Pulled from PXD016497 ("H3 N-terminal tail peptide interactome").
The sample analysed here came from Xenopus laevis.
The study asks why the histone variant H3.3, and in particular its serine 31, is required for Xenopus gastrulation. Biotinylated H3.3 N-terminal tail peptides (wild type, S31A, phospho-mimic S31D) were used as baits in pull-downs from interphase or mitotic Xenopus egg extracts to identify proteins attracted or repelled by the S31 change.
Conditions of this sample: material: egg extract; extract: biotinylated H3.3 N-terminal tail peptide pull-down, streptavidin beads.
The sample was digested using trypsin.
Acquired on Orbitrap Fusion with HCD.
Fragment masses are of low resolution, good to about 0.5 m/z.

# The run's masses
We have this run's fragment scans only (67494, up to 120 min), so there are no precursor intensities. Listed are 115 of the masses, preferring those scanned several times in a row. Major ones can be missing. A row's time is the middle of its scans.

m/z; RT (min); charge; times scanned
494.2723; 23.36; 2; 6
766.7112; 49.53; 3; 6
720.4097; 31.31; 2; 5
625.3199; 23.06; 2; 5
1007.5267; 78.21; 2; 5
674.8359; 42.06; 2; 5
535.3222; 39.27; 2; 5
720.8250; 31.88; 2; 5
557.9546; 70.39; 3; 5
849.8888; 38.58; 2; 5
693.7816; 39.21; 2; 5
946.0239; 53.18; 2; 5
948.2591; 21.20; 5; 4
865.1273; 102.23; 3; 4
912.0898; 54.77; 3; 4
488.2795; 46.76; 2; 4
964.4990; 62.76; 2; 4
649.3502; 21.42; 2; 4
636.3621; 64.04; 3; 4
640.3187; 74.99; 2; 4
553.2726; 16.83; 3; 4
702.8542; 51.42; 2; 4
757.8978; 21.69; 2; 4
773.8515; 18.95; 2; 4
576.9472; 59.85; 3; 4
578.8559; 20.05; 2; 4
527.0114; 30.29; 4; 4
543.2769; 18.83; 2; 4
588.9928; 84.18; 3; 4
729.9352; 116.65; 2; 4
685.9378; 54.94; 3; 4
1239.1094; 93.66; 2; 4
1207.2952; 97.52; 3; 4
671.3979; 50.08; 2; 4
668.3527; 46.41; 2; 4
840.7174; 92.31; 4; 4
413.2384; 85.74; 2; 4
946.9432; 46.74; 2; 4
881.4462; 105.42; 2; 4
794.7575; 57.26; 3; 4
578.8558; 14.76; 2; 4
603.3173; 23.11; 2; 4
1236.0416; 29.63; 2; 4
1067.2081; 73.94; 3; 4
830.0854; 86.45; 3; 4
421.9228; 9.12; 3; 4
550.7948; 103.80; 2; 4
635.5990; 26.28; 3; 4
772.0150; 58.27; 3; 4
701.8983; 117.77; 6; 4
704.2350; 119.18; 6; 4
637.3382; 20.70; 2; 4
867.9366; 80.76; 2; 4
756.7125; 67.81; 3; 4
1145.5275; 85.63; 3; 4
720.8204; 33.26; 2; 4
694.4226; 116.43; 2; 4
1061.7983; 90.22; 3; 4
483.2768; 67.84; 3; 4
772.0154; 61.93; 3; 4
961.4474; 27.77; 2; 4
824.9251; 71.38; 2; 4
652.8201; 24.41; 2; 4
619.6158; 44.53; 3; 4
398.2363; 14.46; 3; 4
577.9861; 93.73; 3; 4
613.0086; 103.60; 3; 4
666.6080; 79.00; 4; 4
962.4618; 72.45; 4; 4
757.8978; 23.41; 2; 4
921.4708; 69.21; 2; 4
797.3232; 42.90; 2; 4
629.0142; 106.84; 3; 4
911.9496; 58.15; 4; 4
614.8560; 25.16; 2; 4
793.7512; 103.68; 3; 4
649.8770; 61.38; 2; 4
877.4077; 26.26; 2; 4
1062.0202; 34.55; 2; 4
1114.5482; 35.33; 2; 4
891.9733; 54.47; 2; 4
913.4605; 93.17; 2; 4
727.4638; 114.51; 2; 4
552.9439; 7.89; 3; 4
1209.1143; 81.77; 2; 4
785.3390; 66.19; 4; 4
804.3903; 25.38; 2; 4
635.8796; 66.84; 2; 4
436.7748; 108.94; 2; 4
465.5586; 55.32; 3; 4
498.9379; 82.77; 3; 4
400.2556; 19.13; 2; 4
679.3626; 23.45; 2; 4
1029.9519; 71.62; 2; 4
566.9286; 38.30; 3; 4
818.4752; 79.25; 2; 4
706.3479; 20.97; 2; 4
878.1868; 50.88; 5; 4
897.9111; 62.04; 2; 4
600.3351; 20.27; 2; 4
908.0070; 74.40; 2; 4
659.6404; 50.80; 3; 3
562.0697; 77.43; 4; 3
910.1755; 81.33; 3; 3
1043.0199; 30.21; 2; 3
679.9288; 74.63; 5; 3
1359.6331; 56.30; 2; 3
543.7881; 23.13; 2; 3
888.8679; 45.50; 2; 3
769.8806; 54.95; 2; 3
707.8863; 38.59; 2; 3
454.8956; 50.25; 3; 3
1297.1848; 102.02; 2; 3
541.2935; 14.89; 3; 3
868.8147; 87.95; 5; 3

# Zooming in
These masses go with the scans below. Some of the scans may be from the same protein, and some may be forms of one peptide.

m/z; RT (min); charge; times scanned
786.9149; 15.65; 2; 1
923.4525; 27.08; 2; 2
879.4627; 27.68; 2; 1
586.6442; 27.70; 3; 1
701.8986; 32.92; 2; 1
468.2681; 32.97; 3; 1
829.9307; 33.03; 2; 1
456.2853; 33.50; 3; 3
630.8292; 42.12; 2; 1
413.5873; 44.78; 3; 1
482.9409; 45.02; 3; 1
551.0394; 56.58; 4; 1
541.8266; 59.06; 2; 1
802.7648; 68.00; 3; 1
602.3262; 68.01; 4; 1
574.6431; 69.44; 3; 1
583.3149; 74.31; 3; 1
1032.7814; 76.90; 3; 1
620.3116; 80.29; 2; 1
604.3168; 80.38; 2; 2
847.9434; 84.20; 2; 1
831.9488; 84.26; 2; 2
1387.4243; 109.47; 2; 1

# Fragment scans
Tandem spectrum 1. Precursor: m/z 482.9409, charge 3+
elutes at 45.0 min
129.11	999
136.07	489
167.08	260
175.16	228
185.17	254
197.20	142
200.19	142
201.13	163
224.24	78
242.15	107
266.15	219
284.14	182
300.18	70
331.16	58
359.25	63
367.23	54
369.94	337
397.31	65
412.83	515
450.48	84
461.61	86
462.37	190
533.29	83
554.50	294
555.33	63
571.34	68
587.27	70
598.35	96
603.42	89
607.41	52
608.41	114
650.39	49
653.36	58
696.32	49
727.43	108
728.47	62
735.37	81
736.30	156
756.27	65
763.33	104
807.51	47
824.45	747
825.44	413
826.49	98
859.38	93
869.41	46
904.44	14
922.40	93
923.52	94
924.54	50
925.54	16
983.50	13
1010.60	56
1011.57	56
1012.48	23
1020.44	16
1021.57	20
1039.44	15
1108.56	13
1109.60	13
First choice: KLPSVPES[+79.9663]LLKR
Estimated confidence: high
Protein: Large ribosomal subunit protein uL30 (rpl7.L, Q3B8I3)
Marked peaks: 175.16 = y1+ | 696.32 = y5+ | 922.40 = y7+ | 461.61 = y7++ | 1021.57 = y8+ | 1108.56 = y9+ | 603.42 = y10++ | 242.15 = b2+ | 598.35 = y5-H3PO4+ | 727.43 = y6-H3PO4+ | 807.51 = y6-H2O+ | 824.45 = y7-H3PO4+ | 923.52 = y8-H3PO4+ | 1010.60 = y9-H3PO4+ | 554.50 = y10-H3PO4++ | 224.24 = b2-H2O+ | 367.23 = b7-H2O++ | 412.83 = y7-H3PO4++ or y6++ | 450.48 = parent-H3PO4+++ | 728.47 = y6-H3PO4+ iso1 | 924.54 = y8-H3PO4+ iso1

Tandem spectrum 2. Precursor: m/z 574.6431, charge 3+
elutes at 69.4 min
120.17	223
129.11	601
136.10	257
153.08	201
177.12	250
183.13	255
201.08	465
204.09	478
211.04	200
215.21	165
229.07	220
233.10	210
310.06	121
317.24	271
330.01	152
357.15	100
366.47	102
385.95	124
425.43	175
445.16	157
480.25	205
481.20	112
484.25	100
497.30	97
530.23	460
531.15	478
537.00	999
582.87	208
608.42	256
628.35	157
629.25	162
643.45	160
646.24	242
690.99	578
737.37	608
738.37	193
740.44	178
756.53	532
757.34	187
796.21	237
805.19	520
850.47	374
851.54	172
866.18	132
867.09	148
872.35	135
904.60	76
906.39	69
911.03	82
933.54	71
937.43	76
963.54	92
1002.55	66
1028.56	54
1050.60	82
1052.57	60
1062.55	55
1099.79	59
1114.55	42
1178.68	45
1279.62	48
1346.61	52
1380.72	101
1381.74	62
First choice: IPMTDNSLIEKYLGK
Estimated confidence: very high
Protein: Large ribosomal subunit protein uL30 (rpl7.L, Q3B8I3)
Marked peaks: 204.09 = y2+ | 317.24 = y3+ | 480.25 = y4+ | 608.42 = y5+ | 737.37 = y6+ | 850.47 = y7+ | 963.54 = y8+ | 1050.60 = y9+ | 582.87 = y10++ | 1279.62 = y11+ | 1380.72 = y12+ | 690.99 = y12++ | 756.53 = y13++ | 805.19 = y14++ | 537.00 = y14+++ | 211.04 = b2+ | 872.35 = b8+ | 1114.55 = b10+ | 129.11 = y1-H2O+ | 484.25 = b9-H2O++ | 183.13 = a2+ | 530.23 = a5+ | 136.10 = Y immonium | 738.37 = y6+ iso1 | 851.54 = y7+ iso1 | 1381.74 = y12+ iso1

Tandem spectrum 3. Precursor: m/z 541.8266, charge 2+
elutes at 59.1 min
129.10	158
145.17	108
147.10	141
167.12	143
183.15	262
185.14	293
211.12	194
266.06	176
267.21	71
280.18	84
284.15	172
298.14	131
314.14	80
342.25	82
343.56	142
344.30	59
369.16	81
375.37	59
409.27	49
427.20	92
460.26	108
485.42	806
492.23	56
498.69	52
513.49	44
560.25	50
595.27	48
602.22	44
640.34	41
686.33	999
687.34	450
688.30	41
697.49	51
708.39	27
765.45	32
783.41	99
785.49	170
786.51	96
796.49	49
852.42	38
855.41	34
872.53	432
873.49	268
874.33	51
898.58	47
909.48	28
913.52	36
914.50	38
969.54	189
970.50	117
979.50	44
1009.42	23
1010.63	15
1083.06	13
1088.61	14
First choice: LPSVPESLLK
Estimated confidence: very high
Protein: Large ribosomal subunit protein uL30 (rpl7.L, Q3B8I3)
Marked peaks: 147.10 = y1+ | 460.26 = y4+ | 686.33 = y6+ | 343.56 = y6++ | 785.49 = y7+ | 872.53 = y8+ | 969.54 = y9+ | 485.42 = y9++ | 211.12 = b2+ | 298.14 = b3+ | 129.10 = y1-H2O+ | 855.41 = y8-NH3+ | 280.18 = b3-H2O+ | 183.15 = a2+ | 369.16 = a4+ | 595.27 = a6+ | 687.34 = y6+ iso1 | 786.51 = y7+ iso1 | 873.49 = y8+ iso1 | 970.50 = y9+ iso1

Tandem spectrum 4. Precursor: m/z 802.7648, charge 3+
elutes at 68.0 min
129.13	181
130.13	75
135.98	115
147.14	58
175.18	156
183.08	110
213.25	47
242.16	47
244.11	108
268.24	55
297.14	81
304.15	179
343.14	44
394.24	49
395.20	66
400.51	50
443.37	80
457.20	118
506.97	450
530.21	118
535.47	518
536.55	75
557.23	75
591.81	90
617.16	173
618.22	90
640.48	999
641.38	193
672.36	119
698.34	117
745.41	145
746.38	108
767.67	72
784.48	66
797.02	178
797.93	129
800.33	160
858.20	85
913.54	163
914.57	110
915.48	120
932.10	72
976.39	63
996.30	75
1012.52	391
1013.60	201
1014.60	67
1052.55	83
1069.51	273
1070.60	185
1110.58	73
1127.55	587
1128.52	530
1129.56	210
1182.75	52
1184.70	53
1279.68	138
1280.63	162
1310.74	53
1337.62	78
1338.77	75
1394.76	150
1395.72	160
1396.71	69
First choice: RMGLVDQLVDPLGPGLKSPEER
Estimated confidence: very high
Protein: Trifunctional enzyme subunit alpha, mitochondrial (hadha.L, A0A8J0VDZ9)
Marked peaks: 175.18 = y1+ | 304.15 = y2+ | 530.21 = y4+ | 617.16 = y5+ | 745.41 = y6+ | 915.48 = y8+ | 1069.51 = y10+ | 535.47 = y10++ | 1182.75 = y11+ | 591.81 = y11++ | 395.20 = y11+++ | 1279.68 = y12+ | 640.48 = y12++ | 557.23 = b5+ | 672.36 = b6+ | 800.33 = b7+ | 913.54 = b8+ | 457.20 = b8++ | 1127.55 = b10+ | 1337.62 = b12+ | 1110.58 = b10-NH3+ | 129.13 = a1+ | 506.97 = b9++ or y9++ | 698.34 = y13++ or b13++ | 1012.52 = y9+ or b9+ | 1052.55 = y10-NH3+ or b20++ | 1394.76 = y13+ or b13+ | 797.02 = parent-H2O+++ | 618.22 = y5+ iso1 | 914.57 = b8+ iso1 | 1070.60 = y10+ iso1 | 1128.52 = b10+ iso1 | 1338.77 = b12+ iso1

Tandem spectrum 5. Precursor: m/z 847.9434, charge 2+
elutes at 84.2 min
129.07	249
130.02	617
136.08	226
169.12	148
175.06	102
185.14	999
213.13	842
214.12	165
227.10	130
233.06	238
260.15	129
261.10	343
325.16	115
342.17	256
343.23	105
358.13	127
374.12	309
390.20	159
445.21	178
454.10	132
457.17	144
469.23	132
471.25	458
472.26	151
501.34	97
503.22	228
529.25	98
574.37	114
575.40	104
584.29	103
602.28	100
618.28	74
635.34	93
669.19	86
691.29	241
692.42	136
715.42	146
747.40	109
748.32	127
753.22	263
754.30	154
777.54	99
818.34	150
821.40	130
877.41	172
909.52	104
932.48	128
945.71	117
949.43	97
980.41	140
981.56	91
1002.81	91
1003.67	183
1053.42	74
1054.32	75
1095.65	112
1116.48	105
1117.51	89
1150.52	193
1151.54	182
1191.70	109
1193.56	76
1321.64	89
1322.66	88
First choice: LVEPYIAW[+31.9898]GYPNLK
Estimated confidence: moderate
Protein: Large ribosomal subunit protein uL30 (rpl7.L, Q3B8I3), if the peptide is right
Marked peaks: 260.15 = y2+ | 374.12 = y3+ | 471.25 = y4+ | 691.29 = y6+ | 909.52 = y7+ | 980.41 = y8+ | 213.13 = b2+ | 342.17 = b3+ | 602.28 = b5+ | 715.42 = b6+ | 1321.64 = b11+ | 129.07 = y1-H2O+ | 130.02 = y1-NH3+ | 584.29 = b5-H2O+ | 185.14 = a2+ | 574.37 = a5+ | 136.08 = Y immonium | 472.26 = y4+ iso1 | 692.42 = y6+ iso1 | 981.56 = y8+ iso1 | 1322.66 = b11+ iso1

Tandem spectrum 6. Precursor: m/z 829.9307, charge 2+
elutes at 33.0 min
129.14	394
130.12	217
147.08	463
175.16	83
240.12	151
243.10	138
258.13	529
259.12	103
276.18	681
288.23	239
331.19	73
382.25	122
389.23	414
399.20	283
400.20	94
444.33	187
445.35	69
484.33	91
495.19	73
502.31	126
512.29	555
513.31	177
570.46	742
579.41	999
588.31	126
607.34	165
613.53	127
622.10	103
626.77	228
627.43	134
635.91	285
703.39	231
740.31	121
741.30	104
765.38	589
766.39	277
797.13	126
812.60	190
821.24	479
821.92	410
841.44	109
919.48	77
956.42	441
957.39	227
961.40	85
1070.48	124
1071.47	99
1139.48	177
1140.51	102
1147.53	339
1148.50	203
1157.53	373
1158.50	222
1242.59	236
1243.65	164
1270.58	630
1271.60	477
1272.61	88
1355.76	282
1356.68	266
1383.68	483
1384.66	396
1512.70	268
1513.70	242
First choice: NQRIPMTDNSLIEK
Estimated confidence: very high
Protein: Large ribosomal subunit protein uL30 (rpl7.L, Q3B8I3)
Marked peaks: 147.08 = y1+ | 276.18 = y2+ | 389.23 = y3+ | 502.31 = y4+ | 703.39 = y6+ | 919.48 = y8+ | 1147.53 = y10+ | 243.10 = b2+ | 399.20 = b3+ | 512.29 = b4+ | 740.31 = b6+ | 841.44 = b7+ | 956.42 = b8+ | 1070.48 = b9+ | 1157.53 = b10+ | 579.41 = b10++ | 1270.58 = b11+ | 635.91 = b11++ | 1383.68 = b12+ | 1512.70 = b13+ | 129.14 = y1-H2O+ | 258.13 = y2-H2O+ | 382.25 = b3-NH3+ | 495.19 = b4-NH3+ | 1139.48 = b10-H2O+ | 484.33 = y4-H2O+ or a4+ | 1242.59 = y11-H2O+ or a11+ | 821.24 = parent-H2O++ | 400.20 = b3+ iso1 | 513.31 = b4+ iso1 | 957.39 = b8+ iso1 | 1071.47 = b9+ iso1 | 1148.50 = y10+ iso1 | 1158.50 = b10+ iso1 | 1271.60 = b11+ iso1 | 1384.66 = b12+ iso1 | 1513.70 = b13+ iso1

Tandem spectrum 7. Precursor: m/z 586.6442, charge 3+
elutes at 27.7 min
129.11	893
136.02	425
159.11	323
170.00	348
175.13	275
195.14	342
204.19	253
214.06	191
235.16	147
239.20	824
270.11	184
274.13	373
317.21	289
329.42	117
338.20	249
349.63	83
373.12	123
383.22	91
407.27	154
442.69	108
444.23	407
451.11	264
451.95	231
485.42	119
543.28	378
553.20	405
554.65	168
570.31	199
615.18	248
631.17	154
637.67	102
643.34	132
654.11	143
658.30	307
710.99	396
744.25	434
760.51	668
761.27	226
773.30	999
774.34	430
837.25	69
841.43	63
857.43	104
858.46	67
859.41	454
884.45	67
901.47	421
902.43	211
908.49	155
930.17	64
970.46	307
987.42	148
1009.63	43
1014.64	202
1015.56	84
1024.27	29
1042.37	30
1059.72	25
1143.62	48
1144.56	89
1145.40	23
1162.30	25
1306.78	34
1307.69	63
First choice: THVNYEIKDDVAVVR
Estimated confidence: very high
Protein: Trifunctional enzyme subunit alpha, mitochondrial (hadha.L, A0A8J0VDZ9)
Marked peaks: 175.13 = y1+ | 274.13 = y2+ | 373.12 = y3+ | 444.23 = y4+ | 543.28 = y5+ | 658.30 = y6+ | 773.30 = y7+ | 901.47 = y8+ | 451.11 = y8++ | 1014.64 = y9+ | 1143.62 = y10+ | 1306.78 = y11+ | 654.11 = y11++ | 710.99 = y12++ | 760.51 = y13++ | 553.20 = y14+++ | 239.20 = b2+ | 338.20 = b3+ | 170.00 = b3++ | 615.18 = b5+ | 744.25 = b6+ | 857.43 = b7+ | 884.45 = y8-NH3+ | 442.69 = y8-NH3++ or y8-H2O++ | 136.02 = Y immonium | 774.34 = y7+ iso1 | 858.46 = b7+ iso1 | 902.43 = y8+ iso1 | 1015.56 = y9+ iso1

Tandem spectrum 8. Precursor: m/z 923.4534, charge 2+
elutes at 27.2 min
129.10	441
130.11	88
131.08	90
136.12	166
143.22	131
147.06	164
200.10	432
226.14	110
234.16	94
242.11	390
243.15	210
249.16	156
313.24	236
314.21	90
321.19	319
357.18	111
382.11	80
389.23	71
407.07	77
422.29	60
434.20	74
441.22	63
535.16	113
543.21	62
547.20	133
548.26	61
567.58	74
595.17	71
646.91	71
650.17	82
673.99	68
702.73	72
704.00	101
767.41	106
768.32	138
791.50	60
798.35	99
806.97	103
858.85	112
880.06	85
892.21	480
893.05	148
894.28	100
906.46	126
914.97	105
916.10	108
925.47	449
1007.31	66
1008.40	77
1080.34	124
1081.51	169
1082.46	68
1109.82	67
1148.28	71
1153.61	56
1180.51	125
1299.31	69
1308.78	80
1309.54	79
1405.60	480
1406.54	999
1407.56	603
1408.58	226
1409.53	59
First choice: LQAKPEVSSDEDIQMR
Estimated confidence: very high
Protein: Trifunctional enzyme subunit alpha, mitochondrial (hadha.L, A0A8J0VDZ9)
Marked peaks: 434.20 = y3+ | 547.20 = y4+ | 791.50 = y6+ | 906.46 = y7+ | 1080.34 = y9+ | 1308.78 = y11+ | 1405.60 = y12+ | 767.41 = y13++ | 242.11 = b2+ | 313.24 = b3+ | 441.22 = b4+ | 650.17 = b6-NH3+ or b12++ | 548.26 = y4+ iso1

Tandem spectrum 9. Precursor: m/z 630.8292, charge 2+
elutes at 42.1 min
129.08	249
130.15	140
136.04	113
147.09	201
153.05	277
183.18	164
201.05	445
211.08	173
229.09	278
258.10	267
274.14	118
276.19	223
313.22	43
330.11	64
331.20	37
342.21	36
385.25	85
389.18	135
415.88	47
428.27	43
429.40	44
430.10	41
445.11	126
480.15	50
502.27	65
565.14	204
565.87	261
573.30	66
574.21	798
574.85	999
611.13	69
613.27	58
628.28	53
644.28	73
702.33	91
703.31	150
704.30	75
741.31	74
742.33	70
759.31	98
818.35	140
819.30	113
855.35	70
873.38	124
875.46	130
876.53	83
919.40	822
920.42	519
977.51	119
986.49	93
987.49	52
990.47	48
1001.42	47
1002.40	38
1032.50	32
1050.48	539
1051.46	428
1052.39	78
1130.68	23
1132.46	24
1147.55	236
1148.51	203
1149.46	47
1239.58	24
Relative to scan 6, this peptide measures about 398.20 Da lighter. The peaks in common include that scan's y1+, y2+, y3+, y4+, y6+, y8+ and y10+. Shifted by that mass: that scan's b6+ to 342.21 (b3+ here), b10+ to 759.31 (b7+ here).
First choice: IPMTDNSLIEK
Estimated confidence: very high
Protein: Large ribosomal subunit protein uL30 (rpl7.L, Q3B8I3)
Marked peaks: 147.09 = y1+ | 276.19 = y2+ | 389.18 = y3+ | 502.27 = y4+ | 703.31 = y6+ | 818.35 = y7+ | 919.40 = y8+ | 1050.48 = y9+ | 1147.55 = y10+ | 574.21 = y10++ | 211.08 = b2+ | 342.21 = b3+ | 759.31 = b7+ | 129.08 = y1-H2O+ | 258.10 = y2-H2O+ | 1032.50 = y9-H2O+ | 741.31 = b7-H2O+ | 855.35 = b8-NH3+ | 183.18 = a2+ | 644.28 = a6+ | 704.30 = y6+ iso1 | 920.42 = y8+ iso1 | 1051.46 = y9+ iso1 | 1148.51 = y10+ iso1

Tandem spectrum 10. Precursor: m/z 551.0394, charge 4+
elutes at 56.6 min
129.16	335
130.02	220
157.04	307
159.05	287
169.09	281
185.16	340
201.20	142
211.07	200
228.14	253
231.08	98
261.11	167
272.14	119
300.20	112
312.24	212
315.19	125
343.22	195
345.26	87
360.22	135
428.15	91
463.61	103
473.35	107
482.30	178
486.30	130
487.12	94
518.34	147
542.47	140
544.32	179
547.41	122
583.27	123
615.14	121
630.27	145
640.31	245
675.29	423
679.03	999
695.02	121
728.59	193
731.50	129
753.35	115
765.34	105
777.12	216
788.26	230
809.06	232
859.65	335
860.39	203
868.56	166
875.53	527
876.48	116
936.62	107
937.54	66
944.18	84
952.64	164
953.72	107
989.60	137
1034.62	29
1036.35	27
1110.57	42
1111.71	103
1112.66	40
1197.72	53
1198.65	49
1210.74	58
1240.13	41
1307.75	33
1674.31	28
First choice: IAIWTTEFENKDAVTHIGR
Estimated confidence: very high
Protein: Eukaryotic translation initiation factor 4E (eif4e, P48597)
Marked peaks: 345.26 = y3+ | 482.30 = y4+ | 583.27 = y5+ | 753.35 = y7+ | 868.56 = y8+ | 1110.57 = y10+ | 809.06 = y14++ | 859.65 = y15++ | 952.64 = y16++ | 185.16 = b2+ | 860.39 = b15++ | 1036.35 = y18-NH3++ | 157.04 = a2+ or y1-H2O+ | 159.05 = W immonium

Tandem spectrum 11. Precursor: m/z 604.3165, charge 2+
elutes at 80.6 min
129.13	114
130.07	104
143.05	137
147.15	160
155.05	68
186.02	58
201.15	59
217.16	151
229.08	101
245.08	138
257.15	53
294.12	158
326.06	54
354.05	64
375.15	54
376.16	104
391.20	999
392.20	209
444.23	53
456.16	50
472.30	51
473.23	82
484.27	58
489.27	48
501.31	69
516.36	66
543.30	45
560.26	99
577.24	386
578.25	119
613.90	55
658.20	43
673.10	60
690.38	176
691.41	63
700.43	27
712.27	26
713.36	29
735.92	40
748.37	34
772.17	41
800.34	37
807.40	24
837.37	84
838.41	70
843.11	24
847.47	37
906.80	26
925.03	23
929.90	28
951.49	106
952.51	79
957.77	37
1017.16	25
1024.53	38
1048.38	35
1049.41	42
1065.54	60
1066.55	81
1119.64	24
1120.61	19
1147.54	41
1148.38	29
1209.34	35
First choice: AANNFLWPFK
Estimated confidence: very high
Protein: Large ribosomal subunit protein uL30 (rpl7.L, Q3B8I3)
Marked peaks: 147.15 = y1+ | 294.12 = y2+ | 391.20 = y3+ | 577.24 = y4+ | 690.38 = y5+ | 837.37 = y6+ | 951.49 = y7+ | 1065.54 = y8+ | 143.05 = b2+ | 257.15 = b3+ | 129.13 = y1-H2O+ | 560.26 = y4-NH3+ | 354.05 = b4-NH3+ | 800.34 = b7-NH3+ | 229.08 = a3+ | 392.20 = y3+ iso1 | 578.25 = y4+ iso1 | 691.41 = y5+ iso1 | 952.51 = y7+ iso1

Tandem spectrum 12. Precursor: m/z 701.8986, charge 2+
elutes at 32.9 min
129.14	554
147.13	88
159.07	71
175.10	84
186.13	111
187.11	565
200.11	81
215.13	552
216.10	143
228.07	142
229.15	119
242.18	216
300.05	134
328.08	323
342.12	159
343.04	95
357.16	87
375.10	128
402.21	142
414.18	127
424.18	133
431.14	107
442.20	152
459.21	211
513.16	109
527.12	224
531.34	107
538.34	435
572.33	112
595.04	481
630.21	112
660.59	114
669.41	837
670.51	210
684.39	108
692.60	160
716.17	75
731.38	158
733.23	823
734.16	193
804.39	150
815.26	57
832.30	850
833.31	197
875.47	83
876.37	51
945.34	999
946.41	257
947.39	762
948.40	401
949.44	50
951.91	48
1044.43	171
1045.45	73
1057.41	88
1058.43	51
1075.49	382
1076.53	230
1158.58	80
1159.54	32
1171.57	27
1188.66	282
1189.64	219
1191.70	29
First choice: TILKDTTVEGLGR
Estimated confidence: very high
Protein: Trifunctional enzyme subunit alpha, mitochondrial (hadha.L, A0A8J0VDZ9)
Marked peaks: 175.10 = y1+ | 402.21 = y4+ | 531.34 = y5+ | 630.21 = y6+ | 731.38 = y7+ | 832.30 = y8+ | 947.39 = y9+ | 1075.49 = y10+ | 538.34 = y10++ | 1188.66 = y11+ | 595.04 = y11++ | 215.13 = b2+ | 328.08 = b3+ | 513.16 = y5-H2O+ | 815.26 = y8-NH3+ | 1057.41 = y10-H2O+ | 187.11 = a2+ | 300.05 = a3+ | 833.31 = y8+ iso1 | 948.40 = y9+ iso1 | 1076.53 = y10+ iso1 | 1189.64 = y11+ iso1

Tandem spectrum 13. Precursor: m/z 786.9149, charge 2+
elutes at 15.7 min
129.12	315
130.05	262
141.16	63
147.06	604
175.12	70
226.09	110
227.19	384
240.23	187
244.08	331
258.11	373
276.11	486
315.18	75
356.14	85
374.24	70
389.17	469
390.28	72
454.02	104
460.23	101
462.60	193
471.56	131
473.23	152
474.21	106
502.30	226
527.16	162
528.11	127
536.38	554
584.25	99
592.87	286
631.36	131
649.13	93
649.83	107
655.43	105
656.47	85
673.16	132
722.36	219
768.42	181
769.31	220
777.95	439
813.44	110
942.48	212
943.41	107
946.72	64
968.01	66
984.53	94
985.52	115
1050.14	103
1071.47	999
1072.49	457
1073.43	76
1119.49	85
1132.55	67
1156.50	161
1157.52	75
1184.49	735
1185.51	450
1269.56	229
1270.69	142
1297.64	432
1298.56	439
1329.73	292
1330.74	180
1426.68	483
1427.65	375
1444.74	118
First choice: SRPINSGTEEILEK
Estimated confidence: very high
Protein: Trifunctional enzyme subunit alpha, mitochondrial (hadha.L, A0A8J0VDZ9)
Marked peaks: 147.06 = y1+ | 276.11 = y2+ | 389.17 = y3+ | 502.30 = y4+ | 631.36 = y5+ | 460.23 = y8++ | 1119.49 = y10+ | 1329.73 = y12+ | 244.08 = b2+ | 655.43 = b6+ | 813.44 = b8+ | 942.48 = b9+ | 1071.47 = b10+ | 536.38 = b10++ | 1184.49 = b11+ | 592.87 = b11++ | 1297.64 = b12+ | 1426.68 = b13+ | 129.12 = y1-H2O+ | 258.11 = y2-H2O+ | 226.09 = b2-H2O+ | 777.95 = parent-H2O++ | 390.28 = y3+ iso1 | 943.41 = b9+ iso1 | 1072.49 = b10+ iso1 | 1185.51 = b11+ iso1 | 1298.56 = b12+ iso1 | 1330.74 = y12+ iso1 | 1427.65 = b13+ iso1

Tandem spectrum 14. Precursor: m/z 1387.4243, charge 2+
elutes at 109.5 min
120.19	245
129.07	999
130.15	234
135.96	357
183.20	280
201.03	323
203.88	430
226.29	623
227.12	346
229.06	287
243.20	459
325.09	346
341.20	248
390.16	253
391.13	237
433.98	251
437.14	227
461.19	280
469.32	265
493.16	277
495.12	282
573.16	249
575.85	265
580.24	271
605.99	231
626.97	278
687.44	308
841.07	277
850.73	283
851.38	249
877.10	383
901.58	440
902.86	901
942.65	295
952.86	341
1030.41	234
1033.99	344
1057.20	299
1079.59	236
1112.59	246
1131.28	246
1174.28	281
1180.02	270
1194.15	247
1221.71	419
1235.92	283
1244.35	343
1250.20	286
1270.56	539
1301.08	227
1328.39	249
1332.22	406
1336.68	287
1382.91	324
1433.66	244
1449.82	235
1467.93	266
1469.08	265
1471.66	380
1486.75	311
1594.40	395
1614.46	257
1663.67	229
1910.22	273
First choice: no peptide assigned

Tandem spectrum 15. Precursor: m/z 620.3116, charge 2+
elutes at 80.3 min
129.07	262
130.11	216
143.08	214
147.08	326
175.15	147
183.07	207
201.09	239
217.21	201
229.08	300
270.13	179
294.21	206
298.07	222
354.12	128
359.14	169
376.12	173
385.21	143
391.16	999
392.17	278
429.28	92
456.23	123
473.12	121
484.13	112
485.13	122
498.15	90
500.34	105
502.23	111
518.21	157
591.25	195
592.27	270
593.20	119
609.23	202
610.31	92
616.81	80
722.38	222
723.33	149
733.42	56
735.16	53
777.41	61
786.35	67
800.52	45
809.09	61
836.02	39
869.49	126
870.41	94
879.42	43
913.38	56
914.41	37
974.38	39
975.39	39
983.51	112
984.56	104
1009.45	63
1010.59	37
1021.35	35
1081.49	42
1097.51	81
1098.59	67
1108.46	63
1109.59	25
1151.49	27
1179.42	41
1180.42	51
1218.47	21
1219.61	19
Against scan 11, this peptide measures about 31.99 Da heavier. Recurring here: that scan's b2+, y1+, y2+ and y3+. Shifted by that mass: that scan's y4+ to 609.23, y5+ to 722.38, y6+ to 869.49, y7+ to 983.51, y8+ to 1097.51.
First choice: AANNFLW[+31.9898]PFK
Estimated confidence: high
Protein: Large ribosomal subunit protein uL30 (rpl7.L, Q3B8I3)
Marked peaks: 147.08 = y1+ | 294.21 = y2+ | 391.16 = y3+ | 609.23 = y4+ | 722.38 = y5+ | 869.49 = y6+ | 983.51 = y7+ | 1097.51 = y8+ | 143.08 = b2+ | 518.21 = b5+ | 129.07 = y1-H2O+ | 591.25 = y4-H2O+ | 592.27 = y4-NH3+ | 1151.49 = y9-NH3+ | 354.12 = b4-NH3+ | 229.08 = a3+ | 392.17 = y3+ iso1 | 593.20 = y4-NH3+ iso1 | 610.31 = y4+ iso1 | 1098.59 = y8+ iso1

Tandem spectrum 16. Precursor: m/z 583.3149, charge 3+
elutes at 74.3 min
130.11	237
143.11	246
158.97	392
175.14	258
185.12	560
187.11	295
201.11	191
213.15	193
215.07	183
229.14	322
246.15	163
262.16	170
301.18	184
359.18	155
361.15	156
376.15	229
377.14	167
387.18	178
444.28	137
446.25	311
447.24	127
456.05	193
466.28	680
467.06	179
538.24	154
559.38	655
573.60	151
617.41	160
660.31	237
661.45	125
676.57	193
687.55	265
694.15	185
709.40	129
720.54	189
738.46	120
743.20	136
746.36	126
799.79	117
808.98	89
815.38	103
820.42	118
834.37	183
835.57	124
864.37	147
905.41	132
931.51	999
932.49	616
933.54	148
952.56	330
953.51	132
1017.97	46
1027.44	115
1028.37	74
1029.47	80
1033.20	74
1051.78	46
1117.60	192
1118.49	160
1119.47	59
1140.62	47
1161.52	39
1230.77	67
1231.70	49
Against scan 11, the neutral mass is about 540.30 Da heavier. Recurring here: that scan's b2+. Moved by the same mass: scan 11's y1+ to 687.55 (y6+ here), y2+ to 834.37 (y7+ here), y3+ to 931.51 (y8+ here), y4+ to 1117.60 (y9+ here), y5+ to 1230.77 (y10+ here).
First choice: AANNFLWPFKLSSPR
Estimated confidence: very high
Protein: Large ribosomal subunit protein uL30 (rpl7.L, Q3B8I3)
Marked peaks: 175.14 = y1+ | 359.18 = y3+ | 446.25 = y4+ | 559.38 = y5+ | 687.55 = y6+ | 834.37 = y7+ | 931.51 = y8+ | 466.28 = y8++ | 1117.60 = y9+ | 1230.77 = y10+ | 746.36 = y12++ | 143.11 = b2+ | 229.14 = a3+ | 158.97 = W immonium | 447.24 = y4+ iso1 | 932.49 = y8+ iso1 | 1118.49 = y9+ iso1 | 1231.70 = y10+ iso1

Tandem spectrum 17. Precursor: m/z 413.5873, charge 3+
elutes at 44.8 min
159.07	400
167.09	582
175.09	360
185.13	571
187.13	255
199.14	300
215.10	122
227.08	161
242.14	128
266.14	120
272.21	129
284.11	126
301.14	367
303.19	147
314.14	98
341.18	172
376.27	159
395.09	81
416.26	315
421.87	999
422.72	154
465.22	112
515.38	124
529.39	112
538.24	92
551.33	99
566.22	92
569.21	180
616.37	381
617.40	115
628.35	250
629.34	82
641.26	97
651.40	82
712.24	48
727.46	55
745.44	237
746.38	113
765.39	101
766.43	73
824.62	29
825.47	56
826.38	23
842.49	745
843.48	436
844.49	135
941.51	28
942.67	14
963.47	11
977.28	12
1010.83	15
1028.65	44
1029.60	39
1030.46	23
Compared with scan 3, the neutral mass is about 156.10 Da heavier. Shifted by that mass, divided by the ion's charge: that scan's y1+ to 303.19 (y2+ here), y4+ to 616.37 (y5+ here), y6+ to 842.49 (y7+ here), y6++ to 421.87 (y7++ here), y7+ to 941.51 (y8+ here).
First choice: LPSVPESLLKR
Estimated confidence: very high
Protein: Large ribosomal subunit protein uL30 (rpl7.L, Q3B8I3)
Marked peaks: 175.09 = y1+ | 303.19 = y2+ | 416.26 = y3+ | 529.39 = y4+ | 616.37 = y5+ | 745.44 = y6+ | 842.49 = y7+ | 421.87 = y7++ | 941.51 = y8+ | 1028.65 = y9+ | 199.14 = b4++ | 727.46 = y6-H2O+ | 824.62 = y7-H2O+ | 825.47 = y7-NH3+ | 617.40 = y5+ iso1 | 746.38 = y6+ iso1 | 826.38 = y7-NH3+ iso1 | 843.48 = y7+ iso1 | 942.67 = y8+ iso1

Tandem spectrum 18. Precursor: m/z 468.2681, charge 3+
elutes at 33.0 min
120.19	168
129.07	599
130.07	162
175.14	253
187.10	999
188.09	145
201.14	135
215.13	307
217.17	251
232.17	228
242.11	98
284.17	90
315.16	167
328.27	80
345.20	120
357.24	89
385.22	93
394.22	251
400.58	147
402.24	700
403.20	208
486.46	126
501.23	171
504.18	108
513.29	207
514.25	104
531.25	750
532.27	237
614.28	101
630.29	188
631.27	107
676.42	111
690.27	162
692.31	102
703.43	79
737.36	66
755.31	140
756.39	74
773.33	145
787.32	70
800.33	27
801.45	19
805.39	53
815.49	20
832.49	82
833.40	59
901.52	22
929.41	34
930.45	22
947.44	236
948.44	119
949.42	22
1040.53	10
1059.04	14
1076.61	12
Same neutral mass as scan 12, at another charge and at about the same time. Shared peaks include scan 12's b2+, y1+, y4+, y5+, y6+, y8+ and y9+.
First choice: TILKDTTVEGLGR
Estimated confidence: very high
Protein: Trifunctional enzyme subunit alpha, mitochondrial (hadha.L, A0A8J0VDZ9)
Marked peaks: 175.14 = y1+ | 232.17 = y2+ | 345.20 = y3+ | 402.24 = y4+ | 531.25 = y5+ | 630.29 = y6+ | 832.49 = y8+ | 947.44 = y9+ | 215.13 = b2+ | 773.33 = b7+ | 501.23 = b9++ | 385.22 = y4-NH3+ | 513.29 = y5-H2O+ | 357.24 = y7-H2O++ | 815.49 = y8-NH3+ | 929.41 = y9-H2O+ | 1040.53 = b10-H2O+ | 187.10 = a2+ | 403.20 = y4+ iso1 | 532.27 = y5+ iso1 | 948.44 = y9+ iso1

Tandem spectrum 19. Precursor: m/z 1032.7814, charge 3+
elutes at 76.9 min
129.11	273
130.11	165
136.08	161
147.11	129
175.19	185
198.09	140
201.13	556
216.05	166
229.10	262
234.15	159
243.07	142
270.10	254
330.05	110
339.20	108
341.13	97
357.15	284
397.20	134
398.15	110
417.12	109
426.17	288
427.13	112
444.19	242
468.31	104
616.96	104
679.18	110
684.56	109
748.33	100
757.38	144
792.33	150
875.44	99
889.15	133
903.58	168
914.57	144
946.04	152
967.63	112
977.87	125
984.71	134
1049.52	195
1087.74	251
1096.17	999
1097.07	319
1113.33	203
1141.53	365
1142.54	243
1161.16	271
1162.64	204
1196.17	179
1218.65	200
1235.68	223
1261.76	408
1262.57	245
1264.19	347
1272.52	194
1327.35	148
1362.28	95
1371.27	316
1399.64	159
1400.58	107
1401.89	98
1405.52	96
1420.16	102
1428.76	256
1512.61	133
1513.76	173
First choice: DLQSMSDEPGDFFDIKEESNENTAYSK
Estimated confidence: very high
Protein: Protein phosphatase 1 regulatory subunit 19 (uri1.L, A0A1L8GL91)
Marked peaks: 147.11 = y1+ | 234.15 = y2+ | 397.20 = y3+ | 468.31 = y4+ | 1399.64 = y12+ | 1512.61 = y13+ | 1096.17 = y19++ | 1261.76 = y22++ | 1327.35 = y23++ | 229.10 = b2+ | 357.15 = b3+ | 444.19 = b4+ | 977.87 = b17++ | 1264.19 = b22++ | 129.11 = y1-H2O+ | 216.05 = y2-H2O+ | 339.20 = b3-H2O+ | 426.17 = b4-H2O+ | 201.13 = a2+ | 136.08 = Y immonium | 427.13 = b4-H2O+ iso1 | 1400.58 = y12+ iso1

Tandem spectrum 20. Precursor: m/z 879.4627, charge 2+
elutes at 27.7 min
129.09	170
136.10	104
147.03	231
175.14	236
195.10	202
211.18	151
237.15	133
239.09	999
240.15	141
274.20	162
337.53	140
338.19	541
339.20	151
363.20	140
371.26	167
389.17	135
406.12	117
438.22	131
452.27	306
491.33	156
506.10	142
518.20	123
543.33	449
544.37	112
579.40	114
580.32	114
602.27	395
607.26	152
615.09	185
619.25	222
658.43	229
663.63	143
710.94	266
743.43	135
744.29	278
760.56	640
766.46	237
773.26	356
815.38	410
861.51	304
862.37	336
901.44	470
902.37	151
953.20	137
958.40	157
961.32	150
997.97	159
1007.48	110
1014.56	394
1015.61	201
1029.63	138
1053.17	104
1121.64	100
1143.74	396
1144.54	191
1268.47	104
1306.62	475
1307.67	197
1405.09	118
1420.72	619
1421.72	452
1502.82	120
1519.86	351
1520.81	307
Same neutral mass as scan 7, at another charge and at about the same time. The peaks in common include that scan's y6+, y7+, y8+, y9+, y10+, y11+, y12++ and y13++.
First choice: THVNYEIKDDVAVVR
Estimated confidence: very high
Protein: Trifunctional enzyme subunit alpha, mitochondrial (hadha.L, A0A8J0VDZ9)
Marked peaks: 175.14 = y1+ | 274.20 = y2+ | 543.33 = y5+ | 658.43 = y6+ | 773.26 = y7+ | 901.44 = y8+ | 1014.56 = y9+ | 1143.74 = y10+ | 1306.62 = y11+ | 1420.72 = y12+ | 710.94 = y12++ | 1519.86 = y13+ | 760.56 = y13++ | 239.09 = b2+ | 338.19 = b3+ | 452.27 = b4+ | 744.29 = b6+ | 1502.82 = y13-NH3+ | 211.18 = a2+ | 136.10 = Y immonium | 544.37 = y5+ iso1 | 902.37 = y8+ iso1 | 1015.61 = y9+ iso1 | 1307.67 = y11+ iso1 | 1421.72 = y12+ iso1 | 1520.81 = y13+ iso1

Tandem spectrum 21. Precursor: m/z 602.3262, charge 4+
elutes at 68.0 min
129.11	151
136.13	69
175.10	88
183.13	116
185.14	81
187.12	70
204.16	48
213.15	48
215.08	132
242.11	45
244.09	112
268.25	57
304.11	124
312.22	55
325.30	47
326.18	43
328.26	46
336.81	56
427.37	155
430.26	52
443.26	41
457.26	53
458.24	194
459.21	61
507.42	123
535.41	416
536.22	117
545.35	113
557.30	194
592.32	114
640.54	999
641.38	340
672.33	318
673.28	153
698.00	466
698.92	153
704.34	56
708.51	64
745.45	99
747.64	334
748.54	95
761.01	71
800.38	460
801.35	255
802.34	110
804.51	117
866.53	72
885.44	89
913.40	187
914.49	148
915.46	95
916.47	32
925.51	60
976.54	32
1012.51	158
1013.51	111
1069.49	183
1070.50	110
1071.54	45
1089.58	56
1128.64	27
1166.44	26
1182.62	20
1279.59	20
Same neutral mass as scan 4, in a different charge state and at about the same time. The peaks in common include scan 4's y2+, y6+, y8+, y10+, y10++, y11+, y12+ and y12++.
First choice: RMGLVDQLVDPLGPGLKSPEER
Estimated confidence: very high
Protein: Trifunctional enzyme subunit alpha, mitochondrial (hadha.L, A0A8J0VDZ9)
Marked peaks: 175.10 = y1+ | 304.11 = y2+ | 745.45 = y6+ | 915.46 = y8+ | 1069.49 = y10+ | 535.41 = y10++ | 1182.62 = y11+ | 592.32 = y11++ | 1279.59 = y12+ | 640.54 = y12++ | 427.37 = y12+++ | 747.64 = y14++ | 925.51 = y17++ | 458.24 = b4+ | 557.30 = b5+ | 672.33 = b6+ | 336.81 = b6++ | 800.38 = b7+ | 913.40 = b8+ | 457.26 = b8++ | 129.11 = a1+ | 885.44 = a8+ | 698.00 = y13++ or b13++ | 1012.51 = y9+ or b9+ | 459.21 = b4+ iso1 | 673.28 = b6+ iso1 | 801.35 = b7+ iso1 | 1070.50 = y10+ iso1

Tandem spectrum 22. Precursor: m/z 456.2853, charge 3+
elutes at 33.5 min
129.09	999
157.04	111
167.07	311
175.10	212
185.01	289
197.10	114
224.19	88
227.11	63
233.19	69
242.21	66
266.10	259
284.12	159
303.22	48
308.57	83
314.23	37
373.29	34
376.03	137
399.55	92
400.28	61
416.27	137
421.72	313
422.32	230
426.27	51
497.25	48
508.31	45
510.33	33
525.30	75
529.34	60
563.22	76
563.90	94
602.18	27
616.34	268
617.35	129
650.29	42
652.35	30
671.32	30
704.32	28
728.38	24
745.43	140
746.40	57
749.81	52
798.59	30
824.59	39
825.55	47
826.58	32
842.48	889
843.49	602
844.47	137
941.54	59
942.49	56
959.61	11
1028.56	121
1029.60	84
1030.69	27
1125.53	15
Compared with scan 1, the neutral mass is about 79.97 Da lighter. The peaks in common include scan 1's b2+ and y1+. Shifted by that mass, divided by the ion's charge: that scan's y5+ to 616.34, y7+ to 842.48, y7++ to 421.72, y8+ to 941.54, y9+ to 1028.56.
First choice: KLPSVPESLLKR
Estimated confidence: very high
Protein: Large ribosomal subunit protein uL30 (rpl7.L, Q3B8I3)
Marked peaks: 175.10 = y1+ | 303.22 = y2+ | 416.27 = y3+ | 529.34 = y4+ | 616.34 = y5+ | 745.43 = y6+ | 373.29 = y6++ | 842.48 = y7+ | 421.72 = y7++ | 941.54 = y8+ | 1028.56 = y9+ | 1125.53 = y10+ | 563.22 = y10++ | 242.21 = b2+ | 426.27 = b4+ | 525.30 = b5+ | 157.04 = y1-H2O+ | 728.38 = y6-NH3+ | 224.19 = b2-H2O+ | 508.31 = b5-NH3+ | 308.57 = y5++ or y8-H2O+++ | 376.03 = y10+++ or b7++ | 617.35 = y5+ iso1 | 746.40 = y6+ iso1 | 843.49 = y7+ iso1 | 1029.60 = y9+ iso1

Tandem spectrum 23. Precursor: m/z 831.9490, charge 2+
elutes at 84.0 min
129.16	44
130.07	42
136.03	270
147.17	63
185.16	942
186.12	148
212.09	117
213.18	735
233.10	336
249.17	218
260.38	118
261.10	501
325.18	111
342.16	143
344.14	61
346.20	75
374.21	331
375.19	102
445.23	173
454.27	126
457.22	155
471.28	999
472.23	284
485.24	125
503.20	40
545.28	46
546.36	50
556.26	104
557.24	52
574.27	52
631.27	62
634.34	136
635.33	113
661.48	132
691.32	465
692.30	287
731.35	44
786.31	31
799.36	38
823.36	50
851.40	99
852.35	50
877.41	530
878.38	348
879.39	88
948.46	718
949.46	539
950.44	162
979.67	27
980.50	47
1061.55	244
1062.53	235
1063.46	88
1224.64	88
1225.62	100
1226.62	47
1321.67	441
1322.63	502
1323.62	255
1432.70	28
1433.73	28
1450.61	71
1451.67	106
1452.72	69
First choice: LVEPYIAWGYPNLK
Estimated confidence: very high
Protein: Large ribosomal subunit protein uL30 (rpl7.L, Q3B8I3)
Marked peaks: 147.17 = y1+ | 374.21 = y3+ | 471.28 = y4+ | 634.34 = y5+ | 691.32 = y6+ | 877.41 = y7+ | 948.46 = y8+ | 1061.55 = y9+ | 1224.64 = y10+ | 1321.67 = y11+ | 661.48 = y11++ | 1450.61 = y12+ | 213.18 = b2+ | 342.16 = b3+ | 786.31 = b7+ | 129.16 = y1-H2O+ | 454.27 = y4-NH3+ | 1432.70 = y12-H2O+ | 325.18 = b3-NH3+ | 185.16 = a2+ | 574.27 = a5+ | 136.03 = Y immonium | 375.19 = y3+ iso1 | 472.23 = y4+ iso1 | 878.38 = y7+ iso1 | 949.46 = y8+ iso1

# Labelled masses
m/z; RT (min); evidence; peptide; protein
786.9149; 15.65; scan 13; SRPINSGTEEILEK; hadha.L
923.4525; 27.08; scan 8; LQAKPEVSSDEDIQMR; hadha.L
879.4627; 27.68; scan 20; THVNYEIKDDVAVVR; hadha.L
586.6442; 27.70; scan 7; THVNYEIKDDVAVVR; hadha.L
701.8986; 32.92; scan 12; TILKDTTVEGLGR; hadha.L
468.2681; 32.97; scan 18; TILKDTTVEGLGR; hadha.L
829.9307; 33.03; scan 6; NQRIPMTDNSLIEK; rpl7.L
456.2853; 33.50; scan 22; KLPSVPESLLKR; rpl7.L
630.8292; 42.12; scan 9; IPMTDNSLIEK; rpl7.L
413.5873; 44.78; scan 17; LPSVPESLLKR; rpl7.L
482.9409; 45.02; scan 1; KLPSVPES[+79.9663]LLKR; rpl7.L
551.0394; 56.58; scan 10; IAIWTTEFENKDAVTHIGR; eif4e
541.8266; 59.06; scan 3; LPSVPESLLK; rpl7.L
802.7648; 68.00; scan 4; RMGLVDQLVDPLGPGLKSPEER; hadha.L
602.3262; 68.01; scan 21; RMGLVDQLVDPLGPGLKSPEER; hadha.L
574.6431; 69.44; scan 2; IPMTDNSLIEKYLGK; rpl7.L
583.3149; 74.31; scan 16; AANNFLWPFKLSSPR; rpl7.L
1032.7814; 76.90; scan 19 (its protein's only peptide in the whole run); DLQSMSDEPGDFFDIKEESNENTAYSK; uri1.L (rests on one peptide)
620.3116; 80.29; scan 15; AANNFLW[+31.9898]PFK; rpl7.L
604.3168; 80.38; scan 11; AANNFLWPFK; rpl7.L
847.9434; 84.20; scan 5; LVEPYIAW[+31.9898]GYPNLK (uncertain); rpl7.L, if the peptide is right
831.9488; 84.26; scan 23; LVEPYIAWGYPNLK; rpl7.L
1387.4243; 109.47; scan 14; unassigned; -

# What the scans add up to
- Scans 1, 2, 3, 6, 9, 11, 15, 16, 17, 22 and 23: 9 peptides of Large ribosomal subunit protein uL30 (rpl7.L, Q3B8I3). These scans cover residues 8-19, 133-146, 162-179 and 201-215 of its 246 residues. Scan 5 may belong here too.
- Scans 4, 7, 8, 12, 13, 18, 20 and 21: 5 peptides of Trifunctional enzyme subunit alpha, mitochondrial (hadha.L, A0A8J0VDZ9). These scans cover residues 36-50, 211-232, 384-396, 642-655 and 658-673 of its 760 residues.